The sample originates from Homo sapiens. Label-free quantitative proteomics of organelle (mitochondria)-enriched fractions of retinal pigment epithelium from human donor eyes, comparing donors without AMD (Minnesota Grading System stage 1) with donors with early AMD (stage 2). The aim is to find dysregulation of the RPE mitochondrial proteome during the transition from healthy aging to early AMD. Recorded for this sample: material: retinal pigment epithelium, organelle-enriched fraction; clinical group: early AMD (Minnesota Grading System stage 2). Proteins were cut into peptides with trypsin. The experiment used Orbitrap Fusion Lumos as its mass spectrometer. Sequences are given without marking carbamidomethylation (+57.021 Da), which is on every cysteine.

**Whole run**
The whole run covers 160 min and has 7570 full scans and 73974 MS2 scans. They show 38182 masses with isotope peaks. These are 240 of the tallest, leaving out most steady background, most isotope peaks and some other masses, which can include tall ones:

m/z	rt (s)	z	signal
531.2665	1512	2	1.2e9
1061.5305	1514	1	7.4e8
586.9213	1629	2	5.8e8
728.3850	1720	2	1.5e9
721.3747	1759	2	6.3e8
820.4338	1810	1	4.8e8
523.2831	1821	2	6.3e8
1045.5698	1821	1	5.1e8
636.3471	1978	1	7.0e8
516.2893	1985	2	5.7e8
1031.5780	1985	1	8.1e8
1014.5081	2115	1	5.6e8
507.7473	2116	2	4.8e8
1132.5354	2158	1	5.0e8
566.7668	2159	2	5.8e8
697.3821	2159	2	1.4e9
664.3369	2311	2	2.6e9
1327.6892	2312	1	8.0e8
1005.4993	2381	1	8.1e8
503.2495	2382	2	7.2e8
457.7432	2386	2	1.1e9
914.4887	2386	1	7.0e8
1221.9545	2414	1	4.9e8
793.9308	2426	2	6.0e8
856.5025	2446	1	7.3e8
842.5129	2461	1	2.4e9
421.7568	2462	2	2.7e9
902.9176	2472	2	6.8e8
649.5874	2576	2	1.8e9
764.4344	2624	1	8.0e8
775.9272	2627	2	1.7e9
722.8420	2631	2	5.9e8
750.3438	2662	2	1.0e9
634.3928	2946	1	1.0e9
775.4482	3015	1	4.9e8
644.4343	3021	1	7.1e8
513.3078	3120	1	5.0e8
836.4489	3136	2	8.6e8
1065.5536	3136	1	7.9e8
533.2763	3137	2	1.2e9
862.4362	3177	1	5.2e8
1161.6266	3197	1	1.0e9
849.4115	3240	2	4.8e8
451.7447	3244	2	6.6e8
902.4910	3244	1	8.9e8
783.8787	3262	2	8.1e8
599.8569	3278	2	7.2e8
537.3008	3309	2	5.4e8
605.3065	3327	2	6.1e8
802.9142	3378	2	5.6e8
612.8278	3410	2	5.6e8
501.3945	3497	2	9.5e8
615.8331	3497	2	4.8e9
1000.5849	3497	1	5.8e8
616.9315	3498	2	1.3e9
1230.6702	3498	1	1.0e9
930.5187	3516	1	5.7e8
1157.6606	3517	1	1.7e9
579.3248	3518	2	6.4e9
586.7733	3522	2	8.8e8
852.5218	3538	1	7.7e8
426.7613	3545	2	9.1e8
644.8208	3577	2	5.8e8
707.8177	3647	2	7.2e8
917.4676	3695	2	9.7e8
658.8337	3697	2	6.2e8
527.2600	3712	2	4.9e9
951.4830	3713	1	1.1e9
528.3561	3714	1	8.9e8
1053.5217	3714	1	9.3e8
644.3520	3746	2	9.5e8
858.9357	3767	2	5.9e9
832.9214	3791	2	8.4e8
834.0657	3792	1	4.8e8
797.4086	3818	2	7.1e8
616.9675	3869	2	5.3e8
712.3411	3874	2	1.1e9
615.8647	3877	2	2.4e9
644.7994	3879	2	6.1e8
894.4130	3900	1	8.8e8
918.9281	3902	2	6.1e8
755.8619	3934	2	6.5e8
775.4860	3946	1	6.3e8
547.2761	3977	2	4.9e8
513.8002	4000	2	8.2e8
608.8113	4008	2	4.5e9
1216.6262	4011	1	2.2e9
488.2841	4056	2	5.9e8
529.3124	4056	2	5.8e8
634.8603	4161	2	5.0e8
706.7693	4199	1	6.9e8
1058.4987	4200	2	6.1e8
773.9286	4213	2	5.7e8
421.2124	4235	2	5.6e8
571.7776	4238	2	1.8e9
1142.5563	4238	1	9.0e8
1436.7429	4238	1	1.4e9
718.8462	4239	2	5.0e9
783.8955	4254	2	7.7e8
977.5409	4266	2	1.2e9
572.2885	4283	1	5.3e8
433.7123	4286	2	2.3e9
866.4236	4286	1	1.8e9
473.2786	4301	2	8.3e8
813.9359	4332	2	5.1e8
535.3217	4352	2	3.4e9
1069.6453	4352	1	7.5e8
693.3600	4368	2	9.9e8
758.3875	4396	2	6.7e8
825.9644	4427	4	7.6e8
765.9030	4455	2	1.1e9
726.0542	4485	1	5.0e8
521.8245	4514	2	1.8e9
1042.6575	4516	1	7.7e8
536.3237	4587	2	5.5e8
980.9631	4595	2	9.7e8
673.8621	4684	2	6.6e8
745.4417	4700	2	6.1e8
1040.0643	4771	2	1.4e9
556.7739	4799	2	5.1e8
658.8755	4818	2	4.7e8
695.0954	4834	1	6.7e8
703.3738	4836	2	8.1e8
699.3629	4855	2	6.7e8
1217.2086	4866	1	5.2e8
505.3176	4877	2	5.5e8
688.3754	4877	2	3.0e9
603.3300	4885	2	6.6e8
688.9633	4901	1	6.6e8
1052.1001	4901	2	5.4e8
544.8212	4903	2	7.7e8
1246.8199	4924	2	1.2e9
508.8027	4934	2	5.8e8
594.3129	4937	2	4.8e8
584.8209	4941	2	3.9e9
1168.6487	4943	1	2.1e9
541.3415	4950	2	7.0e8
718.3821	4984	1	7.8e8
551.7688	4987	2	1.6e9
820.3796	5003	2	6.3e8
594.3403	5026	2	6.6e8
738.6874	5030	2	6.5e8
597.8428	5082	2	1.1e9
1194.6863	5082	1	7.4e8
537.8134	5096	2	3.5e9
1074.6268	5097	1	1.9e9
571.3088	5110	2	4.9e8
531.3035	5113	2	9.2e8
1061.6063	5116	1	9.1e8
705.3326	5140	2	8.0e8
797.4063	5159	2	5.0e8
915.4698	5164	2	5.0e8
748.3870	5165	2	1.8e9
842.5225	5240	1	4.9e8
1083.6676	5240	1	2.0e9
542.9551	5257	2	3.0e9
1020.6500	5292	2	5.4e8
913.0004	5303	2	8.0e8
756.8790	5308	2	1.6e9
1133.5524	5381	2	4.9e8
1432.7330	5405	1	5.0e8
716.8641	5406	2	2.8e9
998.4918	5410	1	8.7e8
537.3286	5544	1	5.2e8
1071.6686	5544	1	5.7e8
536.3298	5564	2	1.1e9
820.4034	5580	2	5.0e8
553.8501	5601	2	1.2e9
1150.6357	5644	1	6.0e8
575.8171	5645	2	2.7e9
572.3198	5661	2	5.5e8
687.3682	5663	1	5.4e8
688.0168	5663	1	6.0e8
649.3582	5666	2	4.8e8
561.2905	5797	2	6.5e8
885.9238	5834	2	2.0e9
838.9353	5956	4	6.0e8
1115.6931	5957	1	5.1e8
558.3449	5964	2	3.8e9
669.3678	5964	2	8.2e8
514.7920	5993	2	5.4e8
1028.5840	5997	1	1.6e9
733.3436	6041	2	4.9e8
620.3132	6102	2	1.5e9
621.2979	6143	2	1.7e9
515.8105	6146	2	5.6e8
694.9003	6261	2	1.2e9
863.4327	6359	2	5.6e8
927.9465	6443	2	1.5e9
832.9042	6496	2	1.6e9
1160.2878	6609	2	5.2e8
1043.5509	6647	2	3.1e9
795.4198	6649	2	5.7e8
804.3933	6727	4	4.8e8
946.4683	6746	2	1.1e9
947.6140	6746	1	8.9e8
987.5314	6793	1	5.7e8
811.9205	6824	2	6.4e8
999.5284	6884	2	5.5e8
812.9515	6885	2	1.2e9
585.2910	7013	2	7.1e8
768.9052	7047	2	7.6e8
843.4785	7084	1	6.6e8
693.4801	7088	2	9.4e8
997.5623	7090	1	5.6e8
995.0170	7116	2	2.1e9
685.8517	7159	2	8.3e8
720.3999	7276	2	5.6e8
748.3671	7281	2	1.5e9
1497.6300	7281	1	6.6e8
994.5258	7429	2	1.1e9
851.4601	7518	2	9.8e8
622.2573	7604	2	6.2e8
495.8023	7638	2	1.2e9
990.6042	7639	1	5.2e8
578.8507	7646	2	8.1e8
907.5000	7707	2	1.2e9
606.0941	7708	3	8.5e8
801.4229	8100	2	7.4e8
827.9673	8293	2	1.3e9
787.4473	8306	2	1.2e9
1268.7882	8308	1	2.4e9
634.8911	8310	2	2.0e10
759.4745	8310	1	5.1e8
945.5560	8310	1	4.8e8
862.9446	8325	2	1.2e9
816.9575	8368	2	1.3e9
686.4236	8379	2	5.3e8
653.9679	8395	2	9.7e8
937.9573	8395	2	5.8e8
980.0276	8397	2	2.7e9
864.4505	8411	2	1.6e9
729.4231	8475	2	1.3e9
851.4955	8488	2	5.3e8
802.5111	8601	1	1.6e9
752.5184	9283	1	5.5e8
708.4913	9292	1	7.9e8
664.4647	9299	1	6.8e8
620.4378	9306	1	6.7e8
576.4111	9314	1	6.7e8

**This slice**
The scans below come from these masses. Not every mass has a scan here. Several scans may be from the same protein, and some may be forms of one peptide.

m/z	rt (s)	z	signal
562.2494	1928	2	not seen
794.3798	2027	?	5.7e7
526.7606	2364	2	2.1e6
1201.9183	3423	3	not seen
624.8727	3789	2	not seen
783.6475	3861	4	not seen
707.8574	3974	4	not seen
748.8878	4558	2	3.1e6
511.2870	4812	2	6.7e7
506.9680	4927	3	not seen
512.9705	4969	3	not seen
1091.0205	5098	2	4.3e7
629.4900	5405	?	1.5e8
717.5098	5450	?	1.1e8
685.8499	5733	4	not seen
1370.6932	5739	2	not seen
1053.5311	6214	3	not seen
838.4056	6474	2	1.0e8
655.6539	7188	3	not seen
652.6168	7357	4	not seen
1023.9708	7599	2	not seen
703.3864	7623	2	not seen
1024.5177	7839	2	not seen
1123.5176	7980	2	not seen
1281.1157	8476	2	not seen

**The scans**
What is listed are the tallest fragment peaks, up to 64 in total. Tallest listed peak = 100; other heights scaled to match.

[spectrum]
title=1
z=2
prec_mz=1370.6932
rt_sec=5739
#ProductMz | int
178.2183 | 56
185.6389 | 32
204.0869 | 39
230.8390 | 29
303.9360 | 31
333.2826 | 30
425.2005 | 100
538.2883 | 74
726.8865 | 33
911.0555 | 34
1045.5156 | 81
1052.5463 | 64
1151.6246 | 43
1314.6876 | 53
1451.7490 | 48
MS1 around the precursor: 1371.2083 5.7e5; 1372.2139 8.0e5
Assigned peaks: {"1052.5463": "y10", "1151.6246": "y11 +V", "1314.6876": "y12 +Y", "1451.7490": "y13 +H", "1045.5156": "y19(2+)", "425.2005": "b4", "538.2883": "b5 +L"}
Peptide candidates:
- (-17.03)-QAELLLPGAEFHHYVGGPTETHVVR 90%
Protein: Tripeptidyl-peptidase 1 (TPP1, O14773)

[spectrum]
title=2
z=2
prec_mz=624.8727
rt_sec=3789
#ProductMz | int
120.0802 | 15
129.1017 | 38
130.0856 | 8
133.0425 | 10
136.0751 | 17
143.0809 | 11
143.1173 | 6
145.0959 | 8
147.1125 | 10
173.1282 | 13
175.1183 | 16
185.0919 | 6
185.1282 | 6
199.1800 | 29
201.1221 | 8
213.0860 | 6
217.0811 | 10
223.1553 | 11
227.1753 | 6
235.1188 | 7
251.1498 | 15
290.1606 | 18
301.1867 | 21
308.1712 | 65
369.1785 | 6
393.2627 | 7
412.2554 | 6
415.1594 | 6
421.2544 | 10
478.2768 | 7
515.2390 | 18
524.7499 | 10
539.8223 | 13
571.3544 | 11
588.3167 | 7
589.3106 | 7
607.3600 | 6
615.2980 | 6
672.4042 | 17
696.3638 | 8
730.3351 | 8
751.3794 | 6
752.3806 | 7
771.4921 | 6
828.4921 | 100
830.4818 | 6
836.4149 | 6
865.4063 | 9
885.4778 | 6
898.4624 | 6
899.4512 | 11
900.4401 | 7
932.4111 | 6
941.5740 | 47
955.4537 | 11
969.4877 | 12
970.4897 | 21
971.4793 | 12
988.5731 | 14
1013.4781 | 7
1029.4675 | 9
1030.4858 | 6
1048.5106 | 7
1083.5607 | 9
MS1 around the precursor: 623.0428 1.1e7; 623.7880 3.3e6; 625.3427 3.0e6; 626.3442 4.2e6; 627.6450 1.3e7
Assigned peaks: {"175.1183": "y1 +R", "571.3544": "y5", "672.4042": "y6 +T", "828.4921": "y8 +GV", "941.5740": "y9 +L", "539.8223": "y10(2+) +H", "308.1712": "b3 +GLH", "421.2544": "b4 +L", "478.2768": "b5 +G", "290.1606": "b3-18", "143.1173": "a2", "393.2627": "a4"}
Peptide candidates:
- GLHLGVTPSVIR 99%
Protein: Tripeptidyl-peptidase 1 (TPP1, O14773)

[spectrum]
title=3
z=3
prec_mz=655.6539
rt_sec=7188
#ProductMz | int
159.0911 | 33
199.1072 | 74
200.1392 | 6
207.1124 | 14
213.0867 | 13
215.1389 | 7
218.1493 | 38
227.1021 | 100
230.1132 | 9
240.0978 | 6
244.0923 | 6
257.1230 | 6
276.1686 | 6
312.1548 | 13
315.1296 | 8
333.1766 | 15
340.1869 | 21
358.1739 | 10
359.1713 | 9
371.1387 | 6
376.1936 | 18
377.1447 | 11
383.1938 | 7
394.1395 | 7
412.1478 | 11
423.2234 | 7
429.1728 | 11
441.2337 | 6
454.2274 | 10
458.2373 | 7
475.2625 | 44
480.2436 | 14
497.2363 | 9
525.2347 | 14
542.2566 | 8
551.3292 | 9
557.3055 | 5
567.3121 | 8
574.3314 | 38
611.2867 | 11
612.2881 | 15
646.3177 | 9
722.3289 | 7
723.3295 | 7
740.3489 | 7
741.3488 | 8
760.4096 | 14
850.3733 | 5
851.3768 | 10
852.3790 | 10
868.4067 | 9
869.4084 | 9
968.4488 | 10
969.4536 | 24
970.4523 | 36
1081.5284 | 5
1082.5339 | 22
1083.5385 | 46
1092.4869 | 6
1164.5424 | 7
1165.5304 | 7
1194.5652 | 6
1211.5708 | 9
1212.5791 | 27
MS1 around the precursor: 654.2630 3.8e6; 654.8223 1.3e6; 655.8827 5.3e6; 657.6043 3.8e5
Assigned peaks: {"376.1936": "y3 +SNR", "475.2625": "y4 +V", "574.3314": "y5 +V", "760.4096": "y6 +W", "429.1728": "b4", "359.1713": "y3-17", "458.2373": "y4-17", "557.3055": "y5-17", "1164.5424": "y10-18", "1165.5304": "y10-17", "207.1124": "a2", "159.0911": "immonium W"}
Peptide candidates:
- AYPD(-18.01)VAALSDGYWVVSNR 25%
- AYPDVAALSD(-18.01)GYWVVSNR 10%
Protein: Tripeptidyl-peptidase 1 (TPP1, O14773), if the peptide is right

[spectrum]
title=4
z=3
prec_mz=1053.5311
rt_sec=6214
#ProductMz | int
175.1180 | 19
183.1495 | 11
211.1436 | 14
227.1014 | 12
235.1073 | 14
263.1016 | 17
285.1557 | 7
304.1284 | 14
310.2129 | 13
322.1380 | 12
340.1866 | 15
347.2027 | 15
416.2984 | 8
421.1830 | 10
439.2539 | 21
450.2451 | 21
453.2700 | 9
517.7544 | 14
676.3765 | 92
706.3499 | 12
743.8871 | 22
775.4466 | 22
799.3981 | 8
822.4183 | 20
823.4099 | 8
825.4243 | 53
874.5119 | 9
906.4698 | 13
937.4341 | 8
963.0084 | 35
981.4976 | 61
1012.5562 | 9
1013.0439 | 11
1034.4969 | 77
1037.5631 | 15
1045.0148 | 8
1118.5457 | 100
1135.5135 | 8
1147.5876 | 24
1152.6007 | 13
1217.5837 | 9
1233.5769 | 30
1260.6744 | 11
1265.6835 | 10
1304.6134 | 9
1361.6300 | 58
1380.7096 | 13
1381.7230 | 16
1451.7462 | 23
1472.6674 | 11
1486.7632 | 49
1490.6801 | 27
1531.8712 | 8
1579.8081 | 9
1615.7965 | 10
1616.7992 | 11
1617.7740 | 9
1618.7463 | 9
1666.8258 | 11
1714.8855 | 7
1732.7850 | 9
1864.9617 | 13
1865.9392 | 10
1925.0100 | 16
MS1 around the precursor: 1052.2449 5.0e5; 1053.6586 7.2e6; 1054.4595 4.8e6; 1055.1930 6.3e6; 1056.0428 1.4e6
Assigned peaks: {"175.1180": "y1 +R", "416.2984": "y3 +LK", "822.4183": "y7", "937.4341": "y8 +D", "1034.4969": "y9 +P", "517.7544": "y9(2+)", "1147.5876": "y10 +L", "1260.6744": "y11 +I", "1486.7632": "y13 +PE", "743.8871": "y13(2+)", "1615.7965": "y14 +E", "1714.8855": "y15 +V", "1925.0100": "y17 +PI", "963.0084": "y17(2+)", "1012.5562": "y18(2+) +V", "235.1073": "b2 +YA", "322.1380": "b3 +S", "1135.5135": "b10", "799.3981": "y14-18(2+)", "304.1284": "b3-18", "1217.5837": "b11-17", "1579.8081": "precursor(2+)", "285.1557": "int NGI", "310.2129": "int IVP", "340.1866": "int PEI", "439.2539": "int PIVE", "453.2700": "int PEIL", "1616.7992": "y14 M+1"}
Peptide candidates:
- YASICQQNGIVPIVEPEILPDGD(-18.01)HDLKR 40%
- YASICQQNGIVPIVEPEILPDGDHD(-18.01)LKR 40%
Protein: Fructose-bisphosphate aldolase A (ALDOA, P04075) (or a close relative)

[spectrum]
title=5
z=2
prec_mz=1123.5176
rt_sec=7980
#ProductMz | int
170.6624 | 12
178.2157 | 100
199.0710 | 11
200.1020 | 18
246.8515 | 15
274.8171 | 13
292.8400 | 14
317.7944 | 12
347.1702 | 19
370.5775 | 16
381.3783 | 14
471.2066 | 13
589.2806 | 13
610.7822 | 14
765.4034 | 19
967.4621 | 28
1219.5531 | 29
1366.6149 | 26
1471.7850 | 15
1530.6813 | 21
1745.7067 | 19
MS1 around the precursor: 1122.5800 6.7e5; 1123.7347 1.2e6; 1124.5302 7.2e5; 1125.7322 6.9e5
Assigned peaks: {"765.4034": "y6", "967.4621": "y8 +SD", "1219.5531": "y10 +HD", "200.1020": "b2 +AQ", "347.1702": "b3 +F"}
Peptide candidates:
- AQFLEQYFHDSDLAQFMR 90%
Protein: Tripeptidyl-peptidase 1 (TPP1, O14773)

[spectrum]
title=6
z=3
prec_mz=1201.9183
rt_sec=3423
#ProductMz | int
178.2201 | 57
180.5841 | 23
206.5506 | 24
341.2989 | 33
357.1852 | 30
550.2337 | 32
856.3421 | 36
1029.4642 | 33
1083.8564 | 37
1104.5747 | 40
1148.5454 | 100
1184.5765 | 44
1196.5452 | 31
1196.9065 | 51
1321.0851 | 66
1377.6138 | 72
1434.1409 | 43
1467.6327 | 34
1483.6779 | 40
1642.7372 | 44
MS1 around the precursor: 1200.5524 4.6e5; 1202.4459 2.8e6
Assigned peaks: {"550.2337": "y4", "1148.5454": "y11", "1377.6138": "y13 +ND", "1642.7372": "y15 +HQ", "1029.4642": "y18(2+) +HYD", "1321.0851": "y24(2+)", "1434.1409": "y26(2+) +II", "1483.6779": "y27(2+) +V", "357.1852": "b3 +KNN"}
Peptide candidates:
- KNNPAIVIIGNNGQIHYDHQNDGASQALASCQR 90%
Protein: Protein ERGIC-53 (LMAN1, P49257)

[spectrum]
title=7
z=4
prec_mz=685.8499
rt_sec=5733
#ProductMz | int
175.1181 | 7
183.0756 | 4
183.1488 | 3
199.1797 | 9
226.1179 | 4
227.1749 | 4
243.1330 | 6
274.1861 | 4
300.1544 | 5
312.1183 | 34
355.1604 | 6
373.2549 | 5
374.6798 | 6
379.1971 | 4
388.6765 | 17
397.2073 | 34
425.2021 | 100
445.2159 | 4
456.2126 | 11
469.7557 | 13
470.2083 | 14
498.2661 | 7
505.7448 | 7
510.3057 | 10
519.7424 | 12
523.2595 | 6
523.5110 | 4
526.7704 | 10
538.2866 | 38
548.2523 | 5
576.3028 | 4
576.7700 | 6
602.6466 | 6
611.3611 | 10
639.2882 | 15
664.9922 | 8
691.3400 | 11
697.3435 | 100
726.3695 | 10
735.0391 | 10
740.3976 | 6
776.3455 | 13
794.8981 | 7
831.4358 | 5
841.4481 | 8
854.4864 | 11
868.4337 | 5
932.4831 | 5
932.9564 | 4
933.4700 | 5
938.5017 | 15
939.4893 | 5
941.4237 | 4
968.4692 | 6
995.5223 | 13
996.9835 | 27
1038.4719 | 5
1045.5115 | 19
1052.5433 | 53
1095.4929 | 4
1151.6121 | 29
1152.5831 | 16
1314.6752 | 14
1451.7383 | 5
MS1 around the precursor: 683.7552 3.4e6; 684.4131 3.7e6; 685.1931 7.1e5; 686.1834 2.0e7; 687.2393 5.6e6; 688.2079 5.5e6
Same neutral mass as scan 1, at another charge and at about the same time. Recurring here: scan 1's b4, b5, y10, y11, y12, y13 and y19(2+).
Assigned peaks: {"175.1181": "y1 +R", "274.1861": "y2 +V", "373.2549": "y3 +V", "611.3611": "y5 +TH", "740.3976": "y6 +E", "841.4481": "y7 +T", "938.5017": "y8 +P", "469.7557": "y8(2+)", "995.5223": "y9 +G", "498.2661": "y9(2+)", "1052.5433": "y10 +G", "526.7704": "y10(2+)", "1151.6121": "y11 +V", "576.3028": "y11(2+)", "1314.6752": "y12 +Y", "1451.7383": "y13 +H", "726.3695": "y13(2+)", "794.8981": "y14(2+) +H", "868.4337": "y15(2+) +F", "932.9564": "y16(2+) +E", "968.4692": "y17(2+) +A", "996.9835": "y18(2+) +G", "664.9922": "y18(3+)", "1045.5115": "y19(2+) +P", "697.3435": "y19(3+)", "735.0391": "y20(3+) +L", "183.0756": "b2 +(-17.03)-QA", "312.1183": "b3 +E", "425.2021": "b4 +L", "538.2866": "b5 +L", "1152.5831": "b11", "397.2073": "a4", "199.1797": "int LL-28", "226.1179": "int PGA", "227.1749": "int LL", "243.1330": "int EL", "355.1604": "int PGAE", "639.2882": "int PGAEFH"}
Peptide candidates:
- (-17.03)-QAELLLPGAEFHHYVGGPTETHVVR 99%
Protein: Tripeptidyl-peptidase 1 (TPP1, O14773)

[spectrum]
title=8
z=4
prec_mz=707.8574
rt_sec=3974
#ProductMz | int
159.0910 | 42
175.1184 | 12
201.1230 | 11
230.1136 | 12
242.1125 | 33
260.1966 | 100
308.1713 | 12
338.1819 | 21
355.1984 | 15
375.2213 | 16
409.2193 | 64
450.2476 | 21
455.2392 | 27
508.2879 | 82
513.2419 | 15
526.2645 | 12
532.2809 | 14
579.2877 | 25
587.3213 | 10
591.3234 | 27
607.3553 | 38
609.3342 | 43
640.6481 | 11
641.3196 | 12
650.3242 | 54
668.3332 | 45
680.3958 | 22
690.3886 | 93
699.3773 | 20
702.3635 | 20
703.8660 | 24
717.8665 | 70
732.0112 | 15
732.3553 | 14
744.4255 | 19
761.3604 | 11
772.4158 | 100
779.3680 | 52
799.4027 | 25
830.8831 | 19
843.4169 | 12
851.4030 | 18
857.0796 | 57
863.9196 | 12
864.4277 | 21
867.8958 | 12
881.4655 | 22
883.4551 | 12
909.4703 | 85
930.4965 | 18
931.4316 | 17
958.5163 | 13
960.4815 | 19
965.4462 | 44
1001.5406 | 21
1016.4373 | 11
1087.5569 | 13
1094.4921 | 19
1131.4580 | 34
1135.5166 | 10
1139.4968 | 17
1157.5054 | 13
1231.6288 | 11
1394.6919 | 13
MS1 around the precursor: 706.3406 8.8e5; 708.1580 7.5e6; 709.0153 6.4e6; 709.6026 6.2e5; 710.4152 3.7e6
Assigned peaks: {"260.1966": "y2 +IK", "375.2213": "y3 +D", "1001.5406": "y8", "1231.6288": "y10 +ET", "1394.6919": "y11 +Y", "960.4815": "y18(2+)", "640.6481": "y18(3+)", "772.4158": "b7", "909.4703": "b8 +H", "455.2392": "b8(2+)", "532.2809": "b10(2+) +PG", "668.3332": "b14(2+)", "717.8665": "b15(2+) +V", "799.4027": "b16(2+) +Y", "863.9196": "b17(2+) +E", "857.0796": "b24(3+)", "242.1125": "int PGS", "513.2419": "int HFID", "864.4277": "b17(2+) M+1"}
Peptide candidates:
- RLVSGMQHPGSAGGVYETTQHFIDIK 90%
Protein: Protein ERGIC-53 (LMAN1, P49257)

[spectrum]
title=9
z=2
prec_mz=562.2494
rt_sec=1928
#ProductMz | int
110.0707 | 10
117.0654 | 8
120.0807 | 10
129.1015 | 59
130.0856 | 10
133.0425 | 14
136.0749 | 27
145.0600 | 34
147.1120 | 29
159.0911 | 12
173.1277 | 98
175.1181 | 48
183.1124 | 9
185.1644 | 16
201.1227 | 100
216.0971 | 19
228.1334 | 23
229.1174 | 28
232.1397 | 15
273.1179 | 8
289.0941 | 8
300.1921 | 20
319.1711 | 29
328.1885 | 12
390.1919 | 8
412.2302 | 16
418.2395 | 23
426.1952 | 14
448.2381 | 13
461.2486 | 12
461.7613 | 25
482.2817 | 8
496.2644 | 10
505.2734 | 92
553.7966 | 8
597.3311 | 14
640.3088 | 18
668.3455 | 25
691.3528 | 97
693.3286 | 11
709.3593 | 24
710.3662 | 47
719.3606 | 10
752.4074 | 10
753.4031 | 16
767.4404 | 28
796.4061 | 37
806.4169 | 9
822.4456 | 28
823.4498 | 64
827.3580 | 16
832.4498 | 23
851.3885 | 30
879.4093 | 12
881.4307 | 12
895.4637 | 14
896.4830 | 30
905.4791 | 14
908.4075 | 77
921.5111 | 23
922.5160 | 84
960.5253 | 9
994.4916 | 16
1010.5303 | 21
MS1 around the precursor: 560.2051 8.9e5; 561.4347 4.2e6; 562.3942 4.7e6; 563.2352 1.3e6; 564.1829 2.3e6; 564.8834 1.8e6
Assigned peaks: {"175.1181": "y1 +R", "232.1397": "y2 +G", "319.1711": "y3 +S", "418.2395": "y4 +V", "505.2734": "y5 +S", "691.3528": "y6 +W", "851.3885": "y7 +C", "426.1952": "y7(2+)", "908.4075": "y8 +G", "145.0600": "b2 +SG", "216.0971": "b3 +A", "273.1179": "b4 +G", "117.0654": "a2", "289.0941": "int AGC", "133.0425": "immonium C(cam)", "159.0911": "immonium W"}
Peptide candidates:
- SGAGCWSVSGR 99%
Protein: Tripeptidyl-peptidase 1 (TPP1, O14773)

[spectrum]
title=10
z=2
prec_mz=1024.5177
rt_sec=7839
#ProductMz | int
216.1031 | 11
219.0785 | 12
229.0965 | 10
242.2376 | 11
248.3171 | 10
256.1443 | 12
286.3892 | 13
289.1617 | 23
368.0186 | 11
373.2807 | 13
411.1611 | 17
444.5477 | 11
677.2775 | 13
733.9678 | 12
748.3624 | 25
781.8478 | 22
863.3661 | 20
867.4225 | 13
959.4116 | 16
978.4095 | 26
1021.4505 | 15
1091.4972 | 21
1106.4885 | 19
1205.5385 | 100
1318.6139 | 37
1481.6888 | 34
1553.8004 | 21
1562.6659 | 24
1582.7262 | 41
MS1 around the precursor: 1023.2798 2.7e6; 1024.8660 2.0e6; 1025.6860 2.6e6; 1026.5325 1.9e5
Assigned peaks: {"373.2807": "y3 +ILK", "411.1611": "b5", "959.4116": "b9", "1106.4885": "b10 +F", "1205.5385": "b11 +V", "1562.6659": "b14 +ENN", "781.8478": "b14(2+)", "677.2775": "b7-17"}
Peptide candidates:
- (-17.03)-QAGGNPWHQFVENNLILK 90%
Protein: 3-phosphoinositide-dependent protein kinase 1 (PDPK1, O15530)
Probably mixed in: DMGYTYLNIDDCWIGGR (2+, m/z 1024.94): y3 289.1617, y8 978.4095, y9 1091.4972, y11 1318.6139, y12 1481.6888, y13 1582.7262

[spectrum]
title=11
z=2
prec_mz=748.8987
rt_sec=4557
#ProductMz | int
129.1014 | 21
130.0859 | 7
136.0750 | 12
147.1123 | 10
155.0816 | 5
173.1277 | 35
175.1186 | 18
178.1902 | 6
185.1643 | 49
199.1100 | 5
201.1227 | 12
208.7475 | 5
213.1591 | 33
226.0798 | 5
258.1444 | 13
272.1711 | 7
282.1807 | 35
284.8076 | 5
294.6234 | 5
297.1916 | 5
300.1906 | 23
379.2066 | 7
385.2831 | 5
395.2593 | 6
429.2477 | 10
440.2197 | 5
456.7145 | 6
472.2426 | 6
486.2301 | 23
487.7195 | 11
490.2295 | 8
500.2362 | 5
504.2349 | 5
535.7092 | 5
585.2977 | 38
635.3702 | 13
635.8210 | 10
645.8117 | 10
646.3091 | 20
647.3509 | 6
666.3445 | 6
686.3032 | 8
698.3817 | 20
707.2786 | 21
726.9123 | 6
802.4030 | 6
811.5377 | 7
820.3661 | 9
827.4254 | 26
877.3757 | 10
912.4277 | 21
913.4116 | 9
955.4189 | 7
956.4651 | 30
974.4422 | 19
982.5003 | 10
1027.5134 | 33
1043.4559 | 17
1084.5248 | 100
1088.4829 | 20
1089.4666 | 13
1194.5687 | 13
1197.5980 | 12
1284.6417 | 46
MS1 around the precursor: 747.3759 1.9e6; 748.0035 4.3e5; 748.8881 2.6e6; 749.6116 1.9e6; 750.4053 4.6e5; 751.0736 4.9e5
Assigned peaks: no assignments
Peptide candidates: unassigned

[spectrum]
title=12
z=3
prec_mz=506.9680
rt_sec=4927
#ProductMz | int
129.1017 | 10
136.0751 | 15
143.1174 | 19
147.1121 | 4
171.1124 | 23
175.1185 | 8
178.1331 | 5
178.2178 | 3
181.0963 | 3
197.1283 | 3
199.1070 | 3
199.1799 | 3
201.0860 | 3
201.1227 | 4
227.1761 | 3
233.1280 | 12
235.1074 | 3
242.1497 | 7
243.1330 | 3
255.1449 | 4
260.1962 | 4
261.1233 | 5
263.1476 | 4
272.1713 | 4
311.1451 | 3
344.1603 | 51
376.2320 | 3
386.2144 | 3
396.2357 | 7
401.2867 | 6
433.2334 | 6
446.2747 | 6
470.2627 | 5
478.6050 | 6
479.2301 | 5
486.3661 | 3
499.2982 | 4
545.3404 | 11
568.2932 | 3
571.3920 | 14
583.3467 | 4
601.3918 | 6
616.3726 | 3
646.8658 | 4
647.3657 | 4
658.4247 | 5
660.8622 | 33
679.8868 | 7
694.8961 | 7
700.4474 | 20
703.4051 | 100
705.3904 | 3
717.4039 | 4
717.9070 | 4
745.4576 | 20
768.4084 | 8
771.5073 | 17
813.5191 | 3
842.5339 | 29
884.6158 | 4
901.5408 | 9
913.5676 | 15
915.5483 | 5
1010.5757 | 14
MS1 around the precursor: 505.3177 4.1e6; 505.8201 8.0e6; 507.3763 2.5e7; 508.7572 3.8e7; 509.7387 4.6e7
Assigned peaks: {"175.1185": "y1 +R", "272.1713": "y2 +P", "386.2144": "y3 +N", "499.2982": "y4 +L", "1010.5757": "y9", "646.8658": "y12(2+) +S(-18.01)GR", "703.4051": "y13(2+) +L", "227.1761": "b2 +IL", "255.1449": "y2-17", "694.8961": "y13-17(2+)", "199.1799": "a2", "396.2357": "int LS(-18.01)GR", "647.3657": "y12(2+) M+1"}
Peptide candidates:
- ILS(-18.01)GRPPLGFLNPR 85%
Protein: Tripeptidyl-peptidase 1 (TPP1, O14773)

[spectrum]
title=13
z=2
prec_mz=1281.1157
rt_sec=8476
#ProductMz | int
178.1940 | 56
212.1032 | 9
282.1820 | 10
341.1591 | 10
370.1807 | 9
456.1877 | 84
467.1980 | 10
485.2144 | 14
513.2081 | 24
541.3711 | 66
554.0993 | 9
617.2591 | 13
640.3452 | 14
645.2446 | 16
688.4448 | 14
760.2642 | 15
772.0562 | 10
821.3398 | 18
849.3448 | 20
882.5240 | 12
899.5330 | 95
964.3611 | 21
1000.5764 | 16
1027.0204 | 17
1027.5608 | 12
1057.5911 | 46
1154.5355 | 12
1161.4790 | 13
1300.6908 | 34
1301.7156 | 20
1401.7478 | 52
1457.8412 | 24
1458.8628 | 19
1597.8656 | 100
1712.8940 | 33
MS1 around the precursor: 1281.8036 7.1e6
Assigned peaks: {"541.3711": "y5", "688.4448": "y6 +F", "899.5330": "y8 +PN", "1000.5764": "y9 +T", "1057.5911": "y10 +G", "1300.6908": "y12 +GW", "1401.7478": "y13 +T", "1597.8656": "y15 +PV", "1712.8940": "y16 +D", "1027.0204": "y19(2+) +PGW", "849.3448": "b8", "964.3611": "b9 +D", "882.5240": "y8-17", "645.2446": "b7-18", "821.3398": "a8", "212.1032": "int PN", "282.1820": "int PAL", "341.1591": "int PGW", "456.1877": "int PGWD", "640.3452": "int PNFPAL"}
Peptide candidates:
- GFCSGPGWDPVTGWGTPNFPALLK 90%
Protein: Tripeptidyl-peptidase 1 (TPP1, O14773)

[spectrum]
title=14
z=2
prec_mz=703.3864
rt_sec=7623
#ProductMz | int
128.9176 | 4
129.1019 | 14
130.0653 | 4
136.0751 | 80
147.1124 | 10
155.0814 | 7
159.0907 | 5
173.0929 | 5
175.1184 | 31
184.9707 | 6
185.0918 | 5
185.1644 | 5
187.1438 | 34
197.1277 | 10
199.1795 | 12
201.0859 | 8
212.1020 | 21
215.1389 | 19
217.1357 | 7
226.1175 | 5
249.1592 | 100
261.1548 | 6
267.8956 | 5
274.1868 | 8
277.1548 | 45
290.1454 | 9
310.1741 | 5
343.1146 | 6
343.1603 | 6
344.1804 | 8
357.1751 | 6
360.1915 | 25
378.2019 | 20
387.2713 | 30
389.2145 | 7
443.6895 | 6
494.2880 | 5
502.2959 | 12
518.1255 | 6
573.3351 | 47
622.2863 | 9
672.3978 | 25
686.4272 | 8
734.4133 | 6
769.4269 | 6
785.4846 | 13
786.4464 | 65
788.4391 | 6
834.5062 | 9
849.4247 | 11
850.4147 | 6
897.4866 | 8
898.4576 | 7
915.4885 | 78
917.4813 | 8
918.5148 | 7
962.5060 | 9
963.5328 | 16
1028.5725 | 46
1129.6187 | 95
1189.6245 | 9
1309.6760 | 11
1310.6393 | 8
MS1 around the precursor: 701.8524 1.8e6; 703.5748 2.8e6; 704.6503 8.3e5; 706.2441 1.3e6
Assigned peaks: {"175.1184": "y1 +R", "274.1868": "y2 +V", "387.2713": "y3 +L", "502.2959": "y4 +D", "573.3351": "y5 +A", "672.3978": "y6 +V", "786.4464": "y7 +N", "915.4885": "y8 +E", "1028.5725": "y9 +L", "1129.6187": "y10 +T", "277.1548": "b2 +YL", "378.2019": "b3 +T", "769.4269": "y7-17", "898.4576": "y8-17", "360.1915": "b3-18", "249.1592": "a2", "187.1438": "int LT-28", "197.1277": "int LT-18", "215.1389": "int LT", "343.1603": "int ENV", "344.1804": "int TLE", "357.1751": "int LEN", "136.0751": "immonium Y"}
Peptide candidates:
- YLTLENVADLVR 99%
Protein: Tripeptidyl-peptidase 1 (TPP1, O14773)

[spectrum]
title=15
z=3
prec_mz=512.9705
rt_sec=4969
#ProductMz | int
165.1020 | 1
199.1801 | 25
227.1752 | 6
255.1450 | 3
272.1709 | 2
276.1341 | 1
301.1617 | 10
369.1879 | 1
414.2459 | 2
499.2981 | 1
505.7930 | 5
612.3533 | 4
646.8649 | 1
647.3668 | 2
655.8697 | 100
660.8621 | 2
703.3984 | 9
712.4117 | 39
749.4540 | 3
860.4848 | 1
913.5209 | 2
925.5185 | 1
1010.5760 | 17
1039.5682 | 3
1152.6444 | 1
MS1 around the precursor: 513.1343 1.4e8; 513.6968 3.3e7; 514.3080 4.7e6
Against scan 12, the neutral mass is about 18.01 Da heavier. Shared peaks include that scan's b2, y2, y4 and y9. Shifted by that mass, divided by the ion's charge: scan 12's y12(2+) to 655.8697, y13(2+) to 712.4117.
Assigned peaks: {"272.1709": "y2 +PR", "499.2981": "y4 +LN", "913.5209": "y8", "1010.5760": "y9 +P", "505.7930": "y9(2+)", "612.3533": "y11(2+) +GR", "655.8697": "y12(2+) +S", "712.4117": "y13(2+) +L", "227.1752": "b2 +IL", "255.1450": "y2-17", "369.1879": "y3-17", "646.8649": "y12-18(2+)", "199.1801": "a2", "301.1617": "int SGR", "414.2459": "int LSGR", "647.3668": "y12-18(2+) M+1"}
Peptide candidates:
- ILSGRPPLGFLNPR 99%
Protein: Tripeptidyl-peptidase 1 (TPP1, O14773)

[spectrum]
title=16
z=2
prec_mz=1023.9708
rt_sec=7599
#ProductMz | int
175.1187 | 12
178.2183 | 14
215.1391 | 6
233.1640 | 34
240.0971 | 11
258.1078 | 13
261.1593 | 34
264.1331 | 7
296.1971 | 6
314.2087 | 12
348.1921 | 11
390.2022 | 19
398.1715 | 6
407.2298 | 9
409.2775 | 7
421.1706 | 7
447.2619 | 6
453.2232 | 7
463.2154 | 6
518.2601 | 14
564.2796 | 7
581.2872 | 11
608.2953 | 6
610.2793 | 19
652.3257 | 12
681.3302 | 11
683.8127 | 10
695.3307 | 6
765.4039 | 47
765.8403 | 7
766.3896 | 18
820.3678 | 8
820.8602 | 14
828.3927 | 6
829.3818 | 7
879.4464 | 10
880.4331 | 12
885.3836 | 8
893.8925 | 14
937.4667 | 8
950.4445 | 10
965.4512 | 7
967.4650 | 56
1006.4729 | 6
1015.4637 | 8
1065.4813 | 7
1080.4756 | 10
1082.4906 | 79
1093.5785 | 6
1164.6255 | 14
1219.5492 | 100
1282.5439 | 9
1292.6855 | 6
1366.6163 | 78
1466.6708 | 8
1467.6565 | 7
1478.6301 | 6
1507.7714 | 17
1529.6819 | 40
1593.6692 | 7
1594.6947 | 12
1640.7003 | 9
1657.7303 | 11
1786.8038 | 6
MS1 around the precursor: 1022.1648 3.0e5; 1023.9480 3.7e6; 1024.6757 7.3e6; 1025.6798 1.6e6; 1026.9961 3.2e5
Against scan 5, this peptide measures about 199.09 Da lighter. Shared peaks include that scan's y6, y8 and y10.
Assigned peaks: {"175.1187": "y1 +R", "453.2232": "y3 +FM", "581.2872": "y4 +Q", "652.3257": "y5 +A", "765.4039": "y6 +L", "880.4331": "y7 +D", "967.4650": "y8 +S", "1082.4906": "y9 +D", "1219.5492": "y10 +H", "610.2793": "y10(2+)", "1366.6163": "y11 +F", "683.8127": "y11(2+)", "1529.6819": "y12 +Y", "1657.7303": "y13 +Q", "829.3818": "y13(2+)", "893.8925": "y14(2+) +E", "950.4445": "y15(2+) +L", "261.1593": "b2 +FL", "390.2022": "b3 +E", "518.2601": "b4 +Q", "681.3302": "b5 +Y", "828.3927": "b6 +F", "965.4512": "b7 +H", "1080.4756": "b8 +D", "1282.5439": "b10 +SD", "1466.6708": "b12 +LA", "1640.7003": "y13-17", "820.3678": "y13-18(2+)", "820.8602": "y13-17(2+)", "885.3836": "y14-17(2+)", "233.1640": "a2", "1015.4637": "precursor-17(2+)", "240.0971": "int EQ-18", "258.1078": "int EQ", "421.1706": "int EQY"}
Peptide candidates:
- FLEQYFHDSDLAQFMR 99%
Protein: Tripeptidyl-peptidase 1 (TPP1, O14773)

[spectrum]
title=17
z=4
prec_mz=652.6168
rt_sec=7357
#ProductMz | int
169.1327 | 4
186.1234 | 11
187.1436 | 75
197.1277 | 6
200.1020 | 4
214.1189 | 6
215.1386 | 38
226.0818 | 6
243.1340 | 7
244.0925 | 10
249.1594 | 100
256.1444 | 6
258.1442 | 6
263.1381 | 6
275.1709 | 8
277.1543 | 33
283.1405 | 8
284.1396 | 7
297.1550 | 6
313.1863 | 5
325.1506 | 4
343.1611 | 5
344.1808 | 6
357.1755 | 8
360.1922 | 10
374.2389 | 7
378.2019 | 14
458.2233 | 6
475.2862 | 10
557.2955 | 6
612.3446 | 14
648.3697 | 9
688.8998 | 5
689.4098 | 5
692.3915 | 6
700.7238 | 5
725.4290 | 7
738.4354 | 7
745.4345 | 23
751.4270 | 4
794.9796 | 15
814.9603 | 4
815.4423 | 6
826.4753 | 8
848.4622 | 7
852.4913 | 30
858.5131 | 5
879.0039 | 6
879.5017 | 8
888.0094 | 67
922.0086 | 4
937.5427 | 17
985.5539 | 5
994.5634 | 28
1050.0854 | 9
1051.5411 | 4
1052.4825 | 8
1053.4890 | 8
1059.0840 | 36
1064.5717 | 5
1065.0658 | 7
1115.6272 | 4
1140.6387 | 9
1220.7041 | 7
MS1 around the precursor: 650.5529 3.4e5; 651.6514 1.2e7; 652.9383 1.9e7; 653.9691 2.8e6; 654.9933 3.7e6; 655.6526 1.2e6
Assigned peaks: {"275.1709": "y2 +QK", "374.2389": "y3 +V", "475.2862": "y4 +T", "612.3446": "y5 +H", "725.4290": "y6 +L", "826.4753": "y7 +T", "1220.7041": "y11", "688.8998": "y12(2+) +R", "738.4354": "y13(2+) +V", "794.9796": "y14(2+) +L", "852.4913": "y15(2+) +D", "888.0094": "y16(2+) +A", "937.5427": "y17(2+) +V", "994.5634": "y18(2+) +N", "1059.0840": "y19(2+) +E", "1115.6272": "y20(2+) +L", "277.1543": "b2 +YL", "378.2019": "b3 +T", "258.1442": "y2-17", "879.0039": "y16-18(2+)", "879.5017": "y16-17(2+)", "985.5539": "y18-18(2+)", "1050.0854": "y19-18(2+)", "360.1922": "b3-18", "249.1594": "a2", "186.1234": "int NV-28", "187.1436": "int LT-28", "197.1277": "int LT-18", "214.1189": "int NV", "215.1386": "int LT", "226.0818": "int EN-18", "243.1340": "int LE", "244.0925": "int EN", "325.1506": "int ENV-18", "343.1611": "int ENV", "344.1808": "int TLE", "357.1755": "int LEN", "458.2233": "int TLEN"}
Peptide candidates:
- YLTLENVADLVRPSPLTLHTVQK 99%
Protein: Tripeptidyl-peptidase 1 (TPP1, O14773)

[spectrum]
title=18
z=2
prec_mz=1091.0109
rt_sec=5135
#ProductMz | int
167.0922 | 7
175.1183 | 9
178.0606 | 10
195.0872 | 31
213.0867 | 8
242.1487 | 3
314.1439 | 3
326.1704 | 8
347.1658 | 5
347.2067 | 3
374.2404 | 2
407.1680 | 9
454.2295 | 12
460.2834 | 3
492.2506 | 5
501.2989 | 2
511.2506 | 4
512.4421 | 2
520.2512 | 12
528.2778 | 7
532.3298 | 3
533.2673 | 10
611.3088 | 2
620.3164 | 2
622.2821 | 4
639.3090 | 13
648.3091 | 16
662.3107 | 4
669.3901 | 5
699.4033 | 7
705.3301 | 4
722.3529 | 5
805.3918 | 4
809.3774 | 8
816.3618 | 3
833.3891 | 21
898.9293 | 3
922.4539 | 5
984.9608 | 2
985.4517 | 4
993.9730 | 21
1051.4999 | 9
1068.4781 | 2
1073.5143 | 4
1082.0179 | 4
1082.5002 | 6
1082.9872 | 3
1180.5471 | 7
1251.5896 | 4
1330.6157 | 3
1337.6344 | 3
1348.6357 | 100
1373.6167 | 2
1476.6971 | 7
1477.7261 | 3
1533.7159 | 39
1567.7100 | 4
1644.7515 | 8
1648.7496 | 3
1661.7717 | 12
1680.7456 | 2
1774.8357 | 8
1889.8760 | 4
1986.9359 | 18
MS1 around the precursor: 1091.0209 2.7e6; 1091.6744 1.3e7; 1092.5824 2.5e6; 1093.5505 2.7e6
Assigned peaks: {"175.1183": "y1 +R", "347.1658": "y3 +GD", "533.2673": "y5 +SV", "662.3107": "y6 +E", "809.3774": "y7 +F", "922.4539": "y8 +I", "1051.4999": "y9 +E", "1180.5471": "y10 +E", "1251.5896": "y11 +A", "1348.6357": "y12 +P", "1476.6971": "y13 +Q", "1533.7159": "y14 +G", "1661.7717": "y15 +Q", "1889.8760": "y17 +DL", "1986.9359": "y18 +P", "993.9730": "y18(2+)", "195.0872": "b2 +GH", "407.1680": "b4 +PD", "520.2512": "b5 +L", "648.3091": "b6 +Q", "705.3301": "b7 +G", "833.3891": "b8 +Q", "1648.7496": "b15", "1330.6157": "y12-18", "1644.7515": "y15-17", "984.9608": "y18-18(2+)", "985.4517": "y18-17(2+)", "816.3618": "b8-17", "167.0922": "a2", "620.3164": "a6", "805.3918": "a8", "1082.5002": "precursor-17(2+)", "213.0867": "int PD", "242.1487": "int LQ", "314.1439": "int QGQ", "326.1704": "int PDL", "454.2295": "int PDLQ", "511.2506": "int PDLQG", "639.3090": "int PDLQGQ"}
Peptide candidates:
- GHPDLQGQPAEEIFESVGDR 99%
Protein: Protein ERGIC-53 (LMAN1, P49257)

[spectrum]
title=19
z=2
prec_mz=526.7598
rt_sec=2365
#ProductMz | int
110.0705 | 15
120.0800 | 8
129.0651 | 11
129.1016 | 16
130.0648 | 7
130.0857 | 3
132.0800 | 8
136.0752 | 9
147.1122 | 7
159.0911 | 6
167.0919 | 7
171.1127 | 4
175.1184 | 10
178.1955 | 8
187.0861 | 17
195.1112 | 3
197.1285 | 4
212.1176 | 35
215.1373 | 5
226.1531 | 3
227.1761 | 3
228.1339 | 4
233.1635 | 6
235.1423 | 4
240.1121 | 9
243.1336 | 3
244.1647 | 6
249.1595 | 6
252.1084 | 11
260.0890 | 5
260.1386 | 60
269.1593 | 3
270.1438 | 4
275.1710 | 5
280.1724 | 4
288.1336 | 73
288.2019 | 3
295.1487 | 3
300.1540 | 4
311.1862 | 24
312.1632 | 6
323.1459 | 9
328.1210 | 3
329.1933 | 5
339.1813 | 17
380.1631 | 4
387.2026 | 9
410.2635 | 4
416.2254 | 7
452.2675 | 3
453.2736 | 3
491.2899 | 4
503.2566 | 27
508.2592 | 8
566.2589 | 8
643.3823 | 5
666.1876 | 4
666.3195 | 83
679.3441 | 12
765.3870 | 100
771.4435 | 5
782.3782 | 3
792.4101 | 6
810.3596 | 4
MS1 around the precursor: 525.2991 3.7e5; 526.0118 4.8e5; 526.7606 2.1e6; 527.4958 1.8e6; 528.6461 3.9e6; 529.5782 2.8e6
Assigned peaks: {"175.1184": "y1 +R", "329.1933": "y3 +PG", "416.2254": "y4 +S", "503.2566": "y5 +S", "666.3195": "y6 +Y", "765.3870": "y7 +V", "288.1336": "b2 +TW", "387.2026": "b3 +V", "312.1632": "y3-17", "260.1386": "a2", "136.0752": "immonium Y", "159.0911": "immonium W"}
Peptide candidates:
- TWVYSSPGR 99%
Protein: Tripeptidyl-peptidase 1 (TPP1, O14773)

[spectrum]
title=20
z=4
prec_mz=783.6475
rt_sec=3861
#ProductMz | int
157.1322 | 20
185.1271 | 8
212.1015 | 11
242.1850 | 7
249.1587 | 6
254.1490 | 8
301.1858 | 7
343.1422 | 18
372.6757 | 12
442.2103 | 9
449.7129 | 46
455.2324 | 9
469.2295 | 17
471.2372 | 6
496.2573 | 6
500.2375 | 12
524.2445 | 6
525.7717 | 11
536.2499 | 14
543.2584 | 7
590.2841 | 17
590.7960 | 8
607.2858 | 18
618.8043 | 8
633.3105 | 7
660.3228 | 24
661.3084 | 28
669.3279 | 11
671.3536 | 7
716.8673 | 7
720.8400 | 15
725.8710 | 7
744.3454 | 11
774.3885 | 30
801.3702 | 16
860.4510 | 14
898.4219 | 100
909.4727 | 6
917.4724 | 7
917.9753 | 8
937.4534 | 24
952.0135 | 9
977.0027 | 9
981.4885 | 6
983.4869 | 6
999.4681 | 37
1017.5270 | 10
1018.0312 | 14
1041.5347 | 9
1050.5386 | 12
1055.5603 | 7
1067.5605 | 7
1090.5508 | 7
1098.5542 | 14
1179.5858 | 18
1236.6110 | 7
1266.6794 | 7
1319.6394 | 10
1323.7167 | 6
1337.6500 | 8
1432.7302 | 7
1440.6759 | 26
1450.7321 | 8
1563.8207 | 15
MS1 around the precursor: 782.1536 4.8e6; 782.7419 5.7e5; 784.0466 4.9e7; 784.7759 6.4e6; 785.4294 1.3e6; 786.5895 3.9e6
Assigned peaks: {"536.2499": "y4", "607.2858": "y5 +A", "744.3454": "y6 +H", "372.6757": "y6(2+)", "801.3702": "y7 +G", "898.4219": "y8 +P", "449.7129": "y8(2+)", "999.4681": "y9 +T", "500.2375": "y9(2+)", "1440.6759": "y13", "720.8400": "y13(2+)", "977.0027": "y18(2+)", "1041.5347": "y19(2+) +E", "185.1271": "b2 +AL", "524.2445": "b5 +SDH", "661.3084": "b6 +H", "774.3885": "b7 +I", "937.4534": "b8 +Y", "469.2295": "b8(2+)", "1050.5386": "b9 +L", "525.7717": "b9(2+)", "1179.5858": "b10 +E", "1236.6110": "b11 +G", "618.8043": "b11(2+)", "1337.6500": "b12 +T", "669.3279": "b12(2+)", "1450.7321": "b13 +L", "725.8710": "b13(2+)", "1563.8207": "b14 +L", "952.0135": "b17(2+) +KPN", "1017.5270": "b18(2+) +M", "254.1490": "b3-18", "1319.6394": "b12-18", "660.3228": "b12-18(2+)", "1432.7302": "b13-18", "716.8673": "b13-18(2+)", "157.1322": "a2", "633.3105": "a6", "212.1015": "int PN", "242.1850": "int LK", "343.1422": "int PNM", "442.2103": "int PNMV", "471.2372": "int KPNM", "543.2584": "int PNMVT", "1018.0312": "b18(2+) M+1"}
Peptide candidates:
- ALSDHHIYLEGTLLKPNMVTPGHACTQK 99%
Protein: Fructose-bisphosphate aldolase A (ALDOA, P04075)

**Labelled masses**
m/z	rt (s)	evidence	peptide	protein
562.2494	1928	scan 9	SGAGCWSVSGR	TPP1
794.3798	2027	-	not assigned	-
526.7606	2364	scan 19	TWVYSSPGR	TPP1
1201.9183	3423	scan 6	KNNPAIVIIGNNGQIHYDHQNDGASQALASCQR	LMAN1
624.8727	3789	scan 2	GLHLGVTPSVIR	TPP1
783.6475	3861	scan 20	ALSDHHIYLEGTLLKPNMVTPGHACTQK	ALDOA
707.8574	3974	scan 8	RLVSGMQHPGSAGGVYETTQHFIDIK	LMAN1
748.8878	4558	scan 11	not assigned	-
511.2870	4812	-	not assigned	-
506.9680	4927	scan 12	ILS(-18.01)GRPPLGFLNPR	TPP1
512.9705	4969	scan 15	ILSGRPPLGFLNPR	TPP1
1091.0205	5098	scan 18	GHPDLQGQPAEEIFESVGDR	LMAN1
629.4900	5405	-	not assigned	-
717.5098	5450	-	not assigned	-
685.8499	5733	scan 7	(-17.03)-QAELLLPGAEFHHYVGGPTETHVVR	TPP1
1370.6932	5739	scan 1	(-17.03)-QAELLLPGAEFHHYVGGPTETHVVR	TPP1
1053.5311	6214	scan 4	YASICQQNGIVPIVEPEILPDGD(-18.01)HDLKR (site uncertain)	ALDOA (or a close relative)
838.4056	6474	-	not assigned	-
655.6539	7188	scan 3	AYPD(-18.01)VAALSDGYWVVSNR (only a guess)	TPP1, if the peptide is right
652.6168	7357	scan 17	YLTLENVADLVRPSPLTLHTVQK	TPP1
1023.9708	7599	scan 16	FLEQYFHDSDLAQFMR	TPP1
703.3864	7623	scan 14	YLTLENVADLVR	TPP1
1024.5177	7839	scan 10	(-17.03)-QAGGNPWHQFVENNLILK	PDPK1
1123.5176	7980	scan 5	AQFLEQYFHDSDLAQFMR	TPP1
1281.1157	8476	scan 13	GFCSGPGWDPVTGWGTPNFPALLK	TPP1

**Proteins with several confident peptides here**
- Scans 1, 2, 5, 7, 9, 12, 13, 14, 15, 16, 17 and 19: 10 peptides of Tripeptidyl-peptidase 1 (TPP1, O14773). These scans cover residues 79-101, 128-152, 195-206, 228-245, 289-297, 361-371, 493-506 and 535-558 of its 563 residues. Scan 3 may belong here too.
- Scans 4 and 20: 2 peptides of Fructose-bisphosphate aldolase A (ALDOA, P04075). These scans cover residues 174-201 and 216-243 of its 364 residues. 1 of the peptides could also come from a close relative.
- Scans 6, 8 and 18: 3 peptides of Protein ERGIC-53 (LMAN1, P49257). These scans cover residues 160-192, 310-329 and 415-440 of its 510 residues.